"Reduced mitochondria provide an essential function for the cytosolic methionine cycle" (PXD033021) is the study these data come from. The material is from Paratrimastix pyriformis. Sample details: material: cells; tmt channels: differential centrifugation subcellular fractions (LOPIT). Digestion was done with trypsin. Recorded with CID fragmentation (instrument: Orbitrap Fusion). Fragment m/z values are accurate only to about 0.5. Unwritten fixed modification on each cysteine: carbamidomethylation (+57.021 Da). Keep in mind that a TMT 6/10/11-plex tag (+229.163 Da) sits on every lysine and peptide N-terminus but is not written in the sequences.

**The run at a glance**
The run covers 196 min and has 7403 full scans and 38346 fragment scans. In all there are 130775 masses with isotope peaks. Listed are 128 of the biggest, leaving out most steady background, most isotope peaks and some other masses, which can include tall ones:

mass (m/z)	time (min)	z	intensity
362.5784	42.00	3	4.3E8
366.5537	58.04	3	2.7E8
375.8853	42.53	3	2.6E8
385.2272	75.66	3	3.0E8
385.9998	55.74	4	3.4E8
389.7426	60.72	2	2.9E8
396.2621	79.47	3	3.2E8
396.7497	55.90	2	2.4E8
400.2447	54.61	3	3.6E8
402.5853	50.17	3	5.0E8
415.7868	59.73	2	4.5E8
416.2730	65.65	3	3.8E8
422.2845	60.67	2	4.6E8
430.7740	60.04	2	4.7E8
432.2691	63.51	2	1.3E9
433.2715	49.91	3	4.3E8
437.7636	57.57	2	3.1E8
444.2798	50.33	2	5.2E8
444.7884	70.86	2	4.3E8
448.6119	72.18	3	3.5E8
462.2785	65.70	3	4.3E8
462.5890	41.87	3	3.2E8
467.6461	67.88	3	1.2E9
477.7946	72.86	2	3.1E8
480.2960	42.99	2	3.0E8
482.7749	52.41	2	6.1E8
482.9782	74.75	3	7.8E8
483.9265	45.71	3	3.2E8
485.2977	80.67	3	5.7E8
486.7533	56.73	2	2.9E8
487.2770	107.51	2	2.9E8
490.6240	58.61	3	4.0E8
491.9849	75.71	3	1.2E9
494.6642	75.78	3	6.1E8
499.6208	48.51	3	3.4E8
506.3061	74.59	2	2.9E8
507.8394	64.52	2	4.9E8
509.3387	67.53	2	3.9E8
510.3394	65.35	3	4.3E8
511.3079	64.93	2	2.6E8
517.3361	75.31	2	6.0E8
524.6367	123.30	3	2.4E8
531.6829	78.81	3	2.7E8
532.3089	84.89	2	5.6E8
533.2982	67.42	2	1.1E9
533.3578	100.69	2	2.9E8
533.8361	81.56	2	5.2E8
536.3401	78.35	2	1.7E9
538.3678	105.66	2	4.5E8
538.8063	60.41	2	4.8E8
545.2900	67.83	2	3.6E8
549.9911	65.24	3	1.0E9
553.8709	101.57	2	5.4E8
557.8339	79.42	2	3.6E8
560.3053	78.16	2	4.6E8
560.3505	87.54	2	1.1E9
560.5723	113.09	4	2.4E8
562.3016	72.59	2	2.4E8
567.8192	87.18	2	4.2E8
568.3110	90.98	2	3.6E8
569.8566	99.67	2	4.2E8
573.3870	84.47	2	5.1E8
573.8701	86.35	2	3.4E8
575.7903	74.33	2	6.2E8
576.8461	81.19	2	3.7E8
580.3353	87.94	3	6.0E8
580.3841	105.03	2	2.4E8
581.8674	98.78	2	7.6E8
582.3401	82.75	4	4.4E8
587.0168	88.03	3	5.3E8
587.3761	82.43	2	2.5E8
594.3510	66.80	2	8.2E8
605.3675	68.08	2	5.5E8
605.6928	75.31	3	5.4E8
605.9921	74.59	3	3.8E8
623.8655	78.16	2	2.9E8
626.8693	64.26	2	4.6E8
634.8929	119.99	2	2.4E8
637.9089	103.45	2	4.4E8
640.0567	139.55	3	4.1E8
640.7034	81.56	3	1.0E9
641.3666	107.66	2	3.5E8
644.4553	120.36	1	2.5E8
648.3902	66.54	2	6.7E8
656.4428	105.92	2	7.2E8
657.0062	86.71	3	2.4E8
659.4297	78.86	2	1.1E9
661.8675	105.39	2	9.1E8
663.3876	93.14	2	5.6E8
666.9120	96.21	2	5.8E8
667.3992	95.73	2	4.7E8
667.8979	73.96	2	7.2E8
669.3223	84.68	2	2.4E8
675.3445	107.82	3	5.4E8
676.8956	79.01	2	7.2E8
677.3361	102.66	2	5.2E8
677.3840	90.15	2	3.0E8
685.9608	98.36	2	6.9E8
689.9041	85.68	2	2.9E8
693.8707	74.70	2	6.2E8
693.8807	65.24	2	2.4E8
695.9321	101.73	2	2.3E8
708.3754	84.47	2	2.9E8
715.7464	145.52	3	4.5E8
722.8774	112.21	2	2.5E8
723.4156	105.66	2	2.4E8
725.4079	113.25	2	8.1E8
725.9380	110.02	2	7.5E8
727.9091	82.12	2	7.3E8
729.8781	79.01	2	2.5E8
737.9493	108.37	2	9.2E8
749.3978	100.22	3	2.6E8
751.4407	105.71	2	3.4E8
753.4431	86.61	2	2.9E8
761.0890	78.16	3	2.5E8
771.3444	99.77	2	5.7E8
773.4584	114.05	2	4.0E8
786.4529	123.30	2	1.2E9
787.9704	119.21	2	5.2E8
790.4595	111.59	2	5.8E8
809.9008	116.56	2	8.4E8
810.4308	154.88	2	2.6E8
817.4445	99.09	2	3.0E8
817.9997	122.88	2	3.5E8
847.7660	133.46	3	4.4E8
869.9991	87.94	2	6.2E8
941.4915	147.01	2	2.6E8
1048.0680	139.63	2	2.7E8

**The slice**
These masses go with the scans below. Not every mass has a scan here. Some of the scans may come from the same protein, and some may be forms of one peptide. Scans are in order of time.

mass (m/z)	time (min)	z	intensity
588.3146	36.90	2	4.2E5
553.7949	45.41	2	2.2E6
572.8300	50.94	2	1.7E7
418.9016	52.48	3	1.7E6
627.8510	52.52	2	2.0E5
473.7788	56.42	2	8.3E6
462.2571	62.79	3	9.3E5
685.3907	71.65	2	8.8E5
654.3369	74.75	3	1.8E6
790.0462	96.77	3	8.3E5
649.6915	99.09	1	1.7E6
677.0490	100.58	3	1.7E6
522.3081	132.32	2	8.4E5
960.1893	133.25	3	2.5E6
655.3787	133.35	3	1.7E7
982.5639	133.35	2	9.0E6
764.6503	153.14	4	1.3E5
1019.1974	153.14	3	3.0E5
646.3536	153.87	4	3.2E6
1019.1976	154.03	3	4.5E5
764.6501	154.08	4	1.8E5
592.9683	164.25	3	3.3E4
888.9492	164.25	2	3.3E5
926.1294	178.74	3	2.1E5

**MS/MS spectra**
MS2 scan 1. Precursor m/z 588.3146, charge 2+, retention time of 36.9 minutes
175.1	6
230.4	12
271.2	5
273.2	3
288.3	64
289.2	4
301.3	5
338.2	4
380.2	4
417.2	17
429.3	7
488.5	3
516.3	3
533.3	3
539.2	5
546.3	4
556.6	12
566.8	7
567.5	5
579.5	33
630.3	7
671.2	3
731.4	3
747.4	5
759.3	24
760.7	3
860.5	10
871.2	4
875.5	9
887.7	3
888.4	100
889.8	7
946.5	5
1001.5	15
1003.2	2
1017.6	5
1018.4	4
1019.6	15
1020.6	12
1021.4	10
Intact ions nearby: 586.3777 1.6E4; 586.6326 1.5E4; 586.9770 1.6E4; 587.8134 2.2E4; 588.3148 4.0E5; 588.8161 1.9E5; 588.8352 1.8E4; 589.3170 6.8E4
Marked peaks:
b6	888.4
y2	288.3
parent-H2O^2+	579.5
b5	759.3
y3	417.2
b7	1001.5
a6	860.5
y7	875.5
b2	429.3
b4	630.3
y1	175.1
y6	747.4
y2-NH3	271.2
b1	301.3
y4	546.3
b3	516.3
a5	731.4
a1	273.2
Leading candidate: AQSNEELR 99%
From: Nickel-dependent lactate racemase (PAPYR_8454, A0ABQ8UAL0)

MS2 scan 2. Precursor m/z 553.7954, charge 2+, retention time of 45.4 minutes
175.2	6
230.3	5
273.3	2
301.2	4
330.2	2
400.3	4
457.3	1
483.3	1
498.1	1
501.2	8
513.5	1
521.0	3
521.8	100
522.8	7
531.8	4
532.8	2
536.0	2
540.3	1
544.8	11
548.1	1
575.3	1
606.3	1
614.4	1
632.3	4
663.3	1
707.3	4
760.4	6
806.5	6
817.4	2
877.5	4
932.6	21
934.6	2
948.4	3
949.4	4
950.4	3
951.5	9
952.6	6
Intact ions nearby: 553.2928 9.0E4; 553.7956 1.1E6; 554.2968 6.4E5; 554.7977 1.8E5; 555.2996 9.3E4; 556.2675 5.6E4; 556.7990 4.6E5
Marked peaks:
b7	932.6
parent-H2O^2+	544.8
b5	760.4
y1	175.2
y7	806.5
y6	707.3
b4	632.3
b1	301.2
b2	400.3
a1	273.3
b6	817.4
y4-H2O	457.3
b3-H2O	483.3
b4-H2O	614.4
Leading candidate: AVTMQGDR 99%
From: Intraflagellar transport protein 122 homolog (PAPYR_6413, A0ABQ8UJX9)

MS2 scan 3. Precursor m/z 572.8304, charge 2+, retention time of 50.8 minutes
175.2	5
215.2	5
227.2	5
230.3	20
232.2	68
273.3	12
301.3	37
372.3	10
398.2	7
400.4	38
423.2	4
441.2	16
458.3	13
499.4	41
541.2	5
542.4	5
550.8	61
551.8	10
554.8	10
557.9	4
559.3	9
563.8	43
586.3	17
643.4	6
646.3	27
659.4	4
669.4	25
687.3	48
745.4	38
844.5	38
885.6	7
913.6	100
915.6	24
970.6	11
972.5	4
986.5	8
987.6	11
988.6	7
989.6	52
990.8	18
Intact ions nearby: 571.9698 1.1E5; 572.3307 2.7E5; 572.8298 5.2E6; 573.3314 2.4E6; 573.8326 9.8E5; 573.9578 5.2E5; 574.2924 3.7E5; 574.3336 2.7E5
Marked peaks:
b7	913.6
y2	232.2
b5	687.3
parent-H2O^2+	563.8
b3	499.4
y8	844.5
b2	400.4
y7	745.4
b1	301.3
y6	646.3
b4	586.3
y4-NH3	441.2
y4	458.3
a1	273.3
b8	970.6
a2	372.3
y5	559.3
a7	885.6
y1	175.2
y2-NH3	215.2
a5	659.4
Leading candidate: AVVSTPEGR 99%
From: aspartyl aminopeptidase (PAPYR_2883, A0ABQ8UV87)

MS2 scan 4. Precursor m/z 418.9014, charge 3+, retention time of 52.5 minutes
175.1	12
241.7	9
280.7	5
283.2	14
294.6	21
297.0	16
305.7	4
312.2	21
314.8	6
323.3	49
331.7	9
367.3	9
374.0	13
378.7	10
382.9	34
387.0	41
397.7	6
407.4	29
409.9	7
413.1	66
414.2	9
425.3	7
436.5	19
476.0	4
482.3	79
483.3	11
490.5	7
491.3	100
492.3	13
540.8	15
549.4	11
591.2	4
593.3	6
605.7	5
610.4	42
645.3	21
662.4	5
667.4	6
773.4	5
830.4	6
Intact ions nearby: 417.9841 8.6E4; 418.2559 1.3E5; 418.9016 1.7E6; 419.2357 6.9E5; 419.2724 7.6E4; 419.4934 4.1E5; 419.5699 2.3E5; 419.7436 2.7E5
Marked peaks:
b2	491.3
y4	482.3
parent-H2O^3+	413.1
b4^2+	323.3
y5	610.4
b5^2+	387.0
y7^2+	382.9
b4	645.3
y2	312.2
b8^2+	540.8
b2 13C	492.3
y1	175.1
y4 13C	483.3
y4^2+	241.7
y3	425.3
y5-NH3	593.3
b6	830.4
y6	667.4
b5	773.4
y5^2+	305.7
Leading candidate: FNPGQGIHR 99%
From: 4-alpha-glucanotransferase (PAPYR_1866, A0ABQ8UTR8)

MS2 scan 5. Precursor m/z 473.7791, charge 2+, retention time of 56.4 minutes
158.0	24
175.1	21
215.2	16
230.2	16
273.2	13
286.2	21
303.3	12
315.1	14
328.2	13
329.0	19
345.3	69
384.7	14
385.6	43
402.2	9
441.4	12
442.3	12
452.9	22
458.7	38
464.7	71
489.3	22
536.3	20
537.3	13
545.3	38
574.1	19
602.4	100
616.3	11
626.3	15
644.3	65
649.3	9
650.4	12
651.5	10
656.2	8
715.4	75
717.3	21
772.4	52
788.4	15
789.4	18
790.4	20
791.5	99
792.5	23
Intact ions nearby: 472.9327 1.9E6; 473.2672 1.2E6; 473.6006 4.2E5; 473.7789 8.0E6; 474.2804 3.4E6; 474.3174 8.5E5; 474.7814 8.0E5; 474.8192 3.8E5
Marked peaks:
y6	602.4
b5	715.4
parent-H2O^2+	464.7
b1	345.3
b4	644.3
b6	772.4
b3	545.3
y1-NH3	158.0
y5	489.3
y1	175.1
y3-NH3	286.2
y2-NH3	215.2
b4-H2O	626.3
y3	303.3
y4	402.2
Leading candidate: DLSVAGR 99%
From: aspartyl aminopeptidase (PAPYR_2883, A0ABQ8UV87)

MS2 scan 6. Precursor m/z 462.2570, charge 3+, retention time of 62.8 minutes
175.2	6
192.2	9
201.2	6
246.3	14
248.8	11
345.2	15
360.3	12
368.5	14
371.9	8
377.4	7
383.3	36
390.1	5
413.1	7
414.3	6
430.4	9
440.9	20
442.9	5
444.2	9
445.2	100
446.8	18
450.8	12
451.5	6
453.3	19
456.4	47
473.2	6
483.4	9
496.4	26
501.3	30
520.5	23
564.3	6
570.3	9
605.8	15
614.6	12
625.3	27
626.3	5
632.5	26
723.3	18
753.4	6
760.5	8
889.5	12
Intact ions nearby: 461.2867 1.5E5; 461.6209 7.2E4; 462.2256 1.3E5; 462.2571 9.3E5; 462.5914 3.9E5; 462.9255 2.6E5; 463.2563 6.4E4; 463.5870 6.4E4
Marked peaks:
parent-H2O^3+	456.4
y3-H2O	383.3
b3	501.3
b5-H2O	625.3
b1	345.2
b10^2+	605.8
y6^2+	371.9
y1	175.2
y3^2+	201.2
a3	473.2
b5-H2O 13C	626.3
y8^2+	442.9
Leading candidate: DGVAAHM[+15.9949]GLLR 35%
From: a variant or close relative of E3 ubiquitin-protein ligase HECTD1 (PAPYR_4503, A0ABQ8ULW6), if the peptide is right

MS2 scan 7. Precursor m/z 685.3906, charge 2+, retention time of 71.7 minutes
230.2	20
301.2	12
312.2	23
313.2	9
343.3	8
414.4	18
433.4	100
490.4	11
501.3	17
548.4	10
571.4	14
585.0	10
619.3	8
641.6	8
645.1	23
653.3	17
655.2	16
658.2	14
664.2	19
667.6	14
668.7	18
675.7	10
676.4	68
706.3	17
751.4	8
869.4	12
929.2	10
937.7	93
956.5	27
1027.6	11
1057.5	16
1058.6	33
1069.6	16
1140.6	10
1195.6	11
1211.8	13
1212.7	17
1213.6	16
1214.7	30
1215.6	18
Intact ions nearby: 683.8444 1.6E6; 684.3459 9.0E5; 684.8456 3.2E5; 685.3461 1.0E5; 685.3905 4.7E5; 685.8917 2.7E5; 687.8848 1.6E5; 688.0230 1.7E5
Marked peaks:
y2	433.4
b7	937.7
parent-H2O^2+	676.4
y7	956.5
b2	414.4
y5	706.3
b3	501.3
y8	1069.6
y6	869.4
b1	301.2
y3	548.4
y4	619.3
b5	751.4
Leading candidate: ALSYSADGK 99%
From: Intraflagellar transport protein 122 homolog (PAPYR_6413, A0ABQ8UJX9)

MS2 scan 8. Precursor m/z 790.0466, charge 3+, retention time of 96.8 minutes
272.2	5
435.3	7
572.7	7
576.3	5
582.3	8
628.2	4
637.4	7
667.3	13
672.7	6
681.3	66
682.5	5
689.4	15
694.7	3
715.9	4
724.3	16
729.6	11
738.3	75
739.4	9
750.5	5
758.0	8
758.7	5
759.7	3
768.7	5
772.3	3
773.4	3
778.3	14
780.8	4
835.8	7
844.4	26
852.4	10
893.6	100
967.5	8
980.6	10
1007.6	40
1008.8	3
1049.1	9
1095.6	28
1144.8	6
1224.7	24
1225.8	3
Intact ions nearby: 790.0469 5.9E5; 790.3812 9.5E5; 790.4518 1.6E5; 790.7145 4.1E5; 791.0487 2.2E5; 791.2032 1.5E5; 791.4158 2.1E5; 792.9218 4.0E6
Marked peaks:
y7	893.6
b10^2+	738.3
y5	681.3
y8	1007.6
b7	1095.6
b12^2+	844.4
b8	1224.7
b4	689.4
b10-H2O^2+	729.6
b6	980.6
b5	852.4
b15^2+	1049.1
y4	582.3
b14^2+	967.5
y10^2+	637.4
y3	435.3
y9^2+	572.7
y9	1144.8
y5 13C	682.5
y2	272.2
b3	576.3
b8 13C	1225.8
y8 13C	1008.8
Leading candidate: SVCLYQDEHNPDVFYPR 99%
From: 4-alpha-glucanotransferase (PAPYR_1866, A0ABQ8UTR8)

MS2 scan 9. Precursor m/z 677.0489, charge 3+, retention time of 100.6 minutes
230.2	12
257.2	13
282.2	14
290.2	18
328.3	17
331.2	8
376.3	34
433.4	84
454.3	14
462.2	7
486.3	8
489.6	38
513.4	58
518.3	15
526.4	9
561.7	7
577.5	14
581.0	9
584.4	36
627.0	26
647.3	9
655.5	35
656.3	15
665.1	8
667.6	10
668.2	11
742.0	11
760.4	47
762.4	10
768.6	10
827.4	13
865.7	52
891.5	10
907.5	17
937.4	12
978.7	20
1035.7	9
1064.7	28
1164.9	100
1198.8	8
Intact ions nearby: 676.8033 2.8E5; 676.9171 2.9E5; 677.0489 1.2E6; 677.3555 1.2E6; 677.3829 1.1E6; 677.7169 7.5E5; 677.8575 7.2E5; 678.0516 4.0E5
Marked peaks:
b9	1164.9
y6^2+	433.4
y2	513.4
y6	865.7
b5	760.4
y3	584.4
y4	655.5
y1	376.3
b7	978.7
y4^2+	328.3
b6	907.5
b8^2+	518.3
y2^2+	257.2
y5	768.6
b8	1035.7
b4	647.3
y8^2+	526.4
y9^2+	561.7
Leading candidate: QMTGIFAGEPLAAHK 99%
From: Nickel-dependent lactate racemase (PAPYR_8454, A0ABQ8UAL0)

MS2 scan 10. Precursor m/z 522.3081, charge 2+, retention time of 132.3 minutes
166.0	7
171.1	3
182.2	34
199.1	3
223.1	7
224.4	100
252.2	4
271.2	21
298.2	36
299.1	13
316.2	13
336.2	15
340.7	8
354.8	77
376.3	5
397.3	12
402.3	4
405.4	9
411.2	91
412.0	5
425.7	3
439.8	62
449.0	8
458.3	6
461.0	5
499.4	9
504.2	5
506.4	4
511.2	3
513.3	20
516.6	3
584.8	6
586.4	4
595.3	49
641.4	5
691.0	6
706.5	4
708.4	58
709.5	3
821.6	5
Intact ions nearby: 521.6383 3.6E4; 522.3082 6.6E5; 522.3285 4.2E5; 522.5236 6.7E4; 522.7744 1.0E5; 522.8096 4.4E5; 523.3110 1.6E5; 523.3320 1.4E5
Marked peaks:
b5^2+	411.2
b4^2+	354.8
b6^2+	439.8
b4	708.4
b3	595.3
parent-H2O^2+	513.3
y3	336.2
y1	166.0
y2	223.1
b2	458.3
b5	821.6
y5	586.4
b4 13C	709.5
Leading candidate: IDHILGF 98%
From: 4-alpha-glucanotransferase (PAPYR_1866, A0ABQ8UTR8)

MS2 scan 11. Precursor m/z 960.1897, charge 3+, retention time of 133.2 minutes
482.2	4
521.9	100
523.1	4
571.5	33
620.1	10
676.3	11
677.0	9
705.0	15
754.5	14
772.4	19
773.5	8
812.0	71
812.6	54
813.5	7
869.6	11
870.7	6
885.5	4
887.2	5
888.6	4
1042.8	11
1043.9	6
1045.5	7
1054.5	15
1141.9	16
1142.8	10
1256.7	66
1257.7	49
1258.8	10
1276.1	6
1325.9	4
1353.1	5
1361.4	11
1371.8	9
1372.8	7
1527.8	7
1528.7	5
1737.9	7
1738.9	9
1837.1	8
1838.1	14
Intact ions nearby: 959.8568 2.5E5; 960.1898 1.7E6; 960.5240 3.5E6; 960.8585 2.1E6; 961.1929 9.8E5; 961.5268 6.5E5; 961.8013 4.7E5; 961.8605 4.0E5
Marked peaks:
b6^2+	521.9
b12^2+	812.0
y10	1256.7
y10 13C	1257.7
b7^2+	571.5
y5	772.4
b7	1141.9
b17^2+	1054.5
b10^2+	705.0
y5-H2O or b11^2+	754.5
b9^2+	676.3
y15^2+	869.6
b6	1042.8
b7 13C	1142.8
b8^2+	620.1
y11	1371.8
y15 13C	1738.9
y16	1837.1
y5 13C	773.5
y11 13C	1372.8
y15	1737.9
y13	1527.8
y8	1045.5
y21^2+	1276.1
b6 13C	1043.9
y13 13C	1528.7
b21^2+	1353.1
Leading candidate: VALKGDVPIGVDPNSADTWYFR 99%
From: 4-alpha-glucanotransferase (PAPYR_1866, A0ABQ8UTR8)

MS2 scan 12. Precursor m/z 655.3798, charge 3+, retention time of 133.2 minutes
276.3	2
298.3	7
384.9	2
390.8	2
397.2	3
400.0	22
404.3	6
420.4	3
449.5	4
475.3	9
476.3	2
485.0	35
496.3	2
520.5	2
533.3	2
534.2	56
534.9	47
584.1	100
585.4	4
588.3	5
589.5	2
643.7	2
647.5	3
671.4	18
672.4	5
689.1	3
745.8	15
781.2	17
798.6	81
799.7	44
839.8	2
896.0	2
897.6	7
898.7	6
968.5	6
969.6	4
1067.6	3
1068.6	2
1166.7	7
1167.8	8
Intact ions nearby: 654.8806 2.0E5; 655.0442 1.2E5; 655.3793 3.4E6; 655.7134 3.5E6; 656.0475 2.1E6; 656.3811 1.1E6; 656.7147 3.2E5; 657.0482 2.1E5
Marked peaks:
b9^2+	584.1
y7	798.6
b8^2+	534.2
y7 13C	799.7
b7^2+	485.0
y7^2+	400.0
b4	671.4
b13^2+	781.2
b12^2+	745.8
y4	475.3
b9	1166.7
y8	897.6
y3	404.3
b7	968.5
b4 13C	672.4
y5	588.3
y8^2+	449.5
b7 13C	969.6
y12^2+	647.5
b8	1067.6
b11^2+	689.1
y4 13C	476.3
b8 13C	1068.6
y2	276.3
Leading candidate: CAPLPAEVVPLIAQTR 99%
From: 4-alpha-glucanotransferase (PAPYR_1866, A0ABQ8UTR8)

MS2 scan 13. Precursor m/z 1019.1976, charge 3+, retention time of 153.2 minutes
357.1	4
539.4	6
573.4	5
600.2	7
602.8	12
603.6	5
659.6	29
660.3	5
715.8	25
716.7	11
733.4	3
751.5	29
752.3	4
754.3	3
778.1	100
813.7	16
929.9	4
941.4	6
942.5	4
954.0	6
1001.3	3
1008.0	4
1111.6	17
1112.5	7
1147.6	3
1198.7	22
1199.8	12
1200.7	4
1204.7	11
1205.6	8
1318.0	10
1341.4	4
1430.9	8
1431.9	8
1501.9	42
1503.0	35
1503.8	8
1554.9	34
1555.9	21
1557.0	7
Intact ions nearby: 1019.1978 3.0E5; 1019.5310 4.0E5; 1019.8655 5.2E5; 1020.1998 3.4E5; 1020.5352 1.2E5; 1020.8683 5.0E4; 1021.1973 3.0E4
Marked peaks:
y11^2+	778.1
b12	1501.9
b12 13C	1503.0
y11	1554.9
b12^2+	751.5
b10^2+	659.6
b11^2+	715.8
y8	1198.7
y11 13C	1555.9
y7	1111.6
y12^2+	813.7
b9^2+	602.8
y8 13C	1199.8
b9	1204.7
b11 13C	1431.9
b11	1430.9
b9 13C	1205.6
y8^2+	600.2
y7 13C	1112.5
y2	539.4
b3	573.4
b8	1147.6
b4	733.4
Leading candidate: MLVCGEDLGLLAPCVSPIM[+15.9949]SQYK 99%
From: 4-alpha-glucanotransferase (PAPYR_1866, A0ABQ8UTR8)

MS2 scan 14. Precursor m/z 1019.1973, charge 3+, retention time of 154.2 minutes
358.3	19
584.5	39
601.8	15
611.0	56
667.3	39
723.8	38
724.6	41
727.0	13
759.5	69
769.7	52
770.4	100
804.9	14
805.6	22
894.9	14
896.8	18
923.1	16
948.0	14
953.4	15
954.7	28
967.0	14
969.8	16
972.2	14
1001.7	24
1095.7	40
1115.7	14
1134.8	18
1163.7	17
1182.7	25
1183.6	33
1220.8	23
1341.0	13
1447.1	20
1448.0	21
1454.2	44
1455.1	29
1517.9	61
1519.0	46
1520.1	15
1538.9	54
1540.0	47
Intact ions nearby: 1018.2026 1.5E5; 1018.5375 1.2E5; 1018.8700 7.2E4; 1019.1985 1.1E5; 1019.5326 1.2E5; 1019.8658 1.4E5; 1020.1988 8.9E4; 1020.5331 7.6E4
Marked peaks:
y11^2+	770.4
b12^2+	759.5
b12	1517.9
b9^2+	611.0
y11	1538.9
y11 13C	1540.0
b12 13C	1519.0
y7	1095.7
b11^2+	723.8
y8	1182.7
b9	1220.8
y12^2+	805.6
y1-H2O	358.3
b8	1163.7
b16-H2O^2+	972.2
b22^2+	1341.0
Leading candidate: M[+15.9949]LVCGEDLGLLAPCVSPIMSQYK 90%
From: 4-alpha-glucanotransferase (PAPYR_1866, A0ABQ8UTR8)

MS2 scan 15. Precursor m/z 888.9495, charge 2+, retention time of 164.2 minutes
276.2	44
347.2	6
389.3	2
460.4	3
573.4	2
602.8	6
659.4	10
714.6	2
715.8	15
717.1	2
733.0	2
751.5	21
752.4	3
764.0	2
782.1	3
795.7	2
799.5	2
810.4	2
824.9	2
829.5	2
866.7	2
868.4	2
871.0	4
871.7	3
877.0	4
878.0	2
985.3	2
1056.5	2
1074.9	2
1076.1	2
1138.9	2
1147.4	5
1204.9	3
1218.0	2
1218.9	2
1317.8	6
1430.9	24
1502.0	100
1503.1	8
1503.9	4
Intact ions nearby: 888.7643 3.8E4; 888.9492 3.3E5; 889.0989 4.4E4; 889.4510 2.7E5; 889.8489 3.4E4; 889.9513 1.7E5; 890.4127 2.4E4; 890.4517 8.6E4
Compared with scan 13, this peptide measures about 1278.69 Da lighter. Shared peaks include scan 13's b11 and b12. Shifted by that mass: scan 13's y11 to 276.2 (y2 here).
Marked peaks:
b12	1502.0
y2	276.2
b11	1430.9
b12 13C	1503.1
y3	347.2
b10	1317.8
y4	460.4
Leading candidate: MLVCGEDLGLLAPC 99%
From: 4-alpha-glucanotransferase (PAPYR_1866, A0ABQ8UTR8)

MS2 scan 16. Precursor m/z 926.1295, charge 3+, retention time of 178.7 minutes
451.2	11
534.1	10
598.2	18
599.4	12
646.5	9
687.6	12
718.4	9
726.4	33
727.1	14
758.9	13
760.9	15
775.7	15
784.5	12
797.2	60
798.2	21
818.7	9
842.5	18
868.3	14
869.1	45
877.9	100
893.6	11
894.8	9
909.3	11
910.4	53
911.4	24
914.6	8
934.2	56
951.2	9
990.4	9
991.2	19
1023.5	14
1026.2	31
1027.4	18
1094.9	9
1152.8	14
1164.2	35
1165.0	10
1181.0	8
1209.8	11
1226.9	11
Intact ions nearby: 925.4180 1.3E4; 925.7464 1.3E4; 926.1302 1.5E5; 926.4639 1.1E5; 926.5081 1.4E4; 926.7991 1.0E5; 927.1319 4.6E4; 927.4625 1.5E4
Marked peaks:
b13^2+	877.9
y6	797.2
b14^2+	934.2
y7	910.4
y5	726.4
b16^2+	1026.2
y7 13C	911.4
y6 13C	798.2
y4	598.2
y8	1023.5
b11^2+	784.5
y3	451.2
y16^2+	951.2
b3	646.5
b15^2+	990.4
Leading candidate: W[+3.9949]LIETQFGEETDAIIAQFM[+15.9949]ER 80%
From: 4-alpha-glucanotransferase (PAPYR_1866, A0ABQ8UTR8), if the peptide is right

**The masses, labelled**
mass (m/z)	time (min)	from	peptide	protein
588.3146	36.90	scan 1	AQSNEELR	Nickel-dependent lactate racemase (A0ABQ8UAL0)
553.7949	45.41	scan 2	AVTMQGDR	Intraflagellar transport protein 122 homolog (A0ABQ8UJX9)
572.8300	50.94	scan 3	AVVSTPEGR	aspartyl aminopeptidase (A0ABQ8UV87)
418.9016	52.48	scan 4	FNPGQGIHR	4-alpha-glucanotransferase (A0ABQ8UTR8)
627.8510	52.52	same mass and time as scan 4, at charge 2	FNPGQGIHR	4-alpha-glucanotransferase (A0ABQ8UTR8)
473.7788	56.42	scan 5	DLSVAGR	aspartyl aminopeptidase (A0ABQ8UV87)
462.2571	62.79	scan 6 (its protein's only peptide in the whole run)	DGVAAHM[+15.9949]GLLR (only a guess)	a variant or close relative of E3 ubiquitin-protein ligase HECTD1 (A0ABQ8ULW6), if the peptide is right (rests on one peptide)
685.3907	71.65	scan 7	ALSYSADGK	Intraflagellar transport protein 122 homolog (A0ABQ8UJX9)
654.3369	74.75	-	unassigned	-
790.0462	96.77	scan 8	SVCLYQDEHNPDVFYPR	4-alpha-glucanotransferase (A0ABQ8UTR8)
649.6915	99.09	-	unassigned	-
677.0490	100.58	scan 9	QMTGIFAGEPLAAHK	Nickel-dependent lactate racemase (A0ABQ8UAL0)
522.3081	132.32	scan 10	IDHILGF	4-alpha-glucanotransferase (A0ABQ8UTR8)
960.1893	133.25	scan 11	VALKGDVPIGVDPNSADTWYFR	4-alpha-glucanotransferase (A0ABQ8UTR8)
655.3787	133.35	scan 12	CAPLPAEVVPLIAQTR	4-alpha-glucanotransferase (A0ABQ8UTR8)
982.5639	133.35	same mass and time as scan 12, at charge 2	CAPLPAEVVPLIAQTR	4-alpha-glucanotransferase (A0ABQ8UTR8)
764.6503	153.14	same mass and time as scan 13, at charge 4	MLVCGEDLGLLAPCVSPIM[+15.9949]SQYK	4-alpha-glucanotransferase (A0ABQ8UTR8)
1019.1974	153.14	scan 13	MLVCGEDLGLLAPCVSPIM[+15.9949]SQYK	4-alpha-glucanotransferase (A0ABQ8UTR8)
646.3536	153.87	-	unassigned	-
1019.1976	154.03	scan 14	M[+15.9949]LVCGEDLGLLAPCVSPIMSQYK	4-alpha-glucanotransferase (A0ABQ8UTR8)
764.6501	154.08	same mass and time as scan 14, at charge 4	M[+15.9949]LVCGEDLGLLAPCVSPIMSQYK	4-alpha-glucanotransferase (A0ABQ8UTR8)
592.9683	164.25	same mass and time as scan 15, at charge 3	MLVCGEDLGLLAPC	4-alpha-glucanotransferase (A0ABQ8UTR8)
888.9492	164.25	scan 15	MLVCGEDLGLLAPC	4-alpha-glucanotransferase (A0ABQ8UTR8)
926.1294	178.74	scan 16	W[+3.9949]LIETQFGEETDAIIAQFM[+15.9949]ER (uncertain)	4-alpha-glucanotransferase (A0ABQ8UTR8), if the peptide is right

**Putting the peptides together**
- Scans 1 and 9: 2 peptides of Nickel-dependent lactate racemase (PAPYR_8454, A0ABQ8UAL0). These scans cover residues 110-117 and 257-271 of its 452 residues.
- Scans 2 and 7: 2 peptides of Intraflagellar transport protein 122 homolog (PAPYR_6413, A0ABQ8UJX9). These scans cover residues 66-74 and 901-908 of its 1495 residues.
- Scans 3 and 5: 2 peptides of aspartyl aminopeptidase (PAPYR_2883, A0ABQ8UV87). These scans cover residues 118-133 of its 445 residues.
- Scans 4, 8, 10, 11, 12, 13, 14 and 15: 7 peptides of 4-alpha-glucanotransferase (PAPYR_1866, A0ABQ8UTR8). These scans cover residues 408-423, 550-571, 628-634, 652-660, 757-773 and 826-848 of its 1027 residues. Scan 16 may belong here too.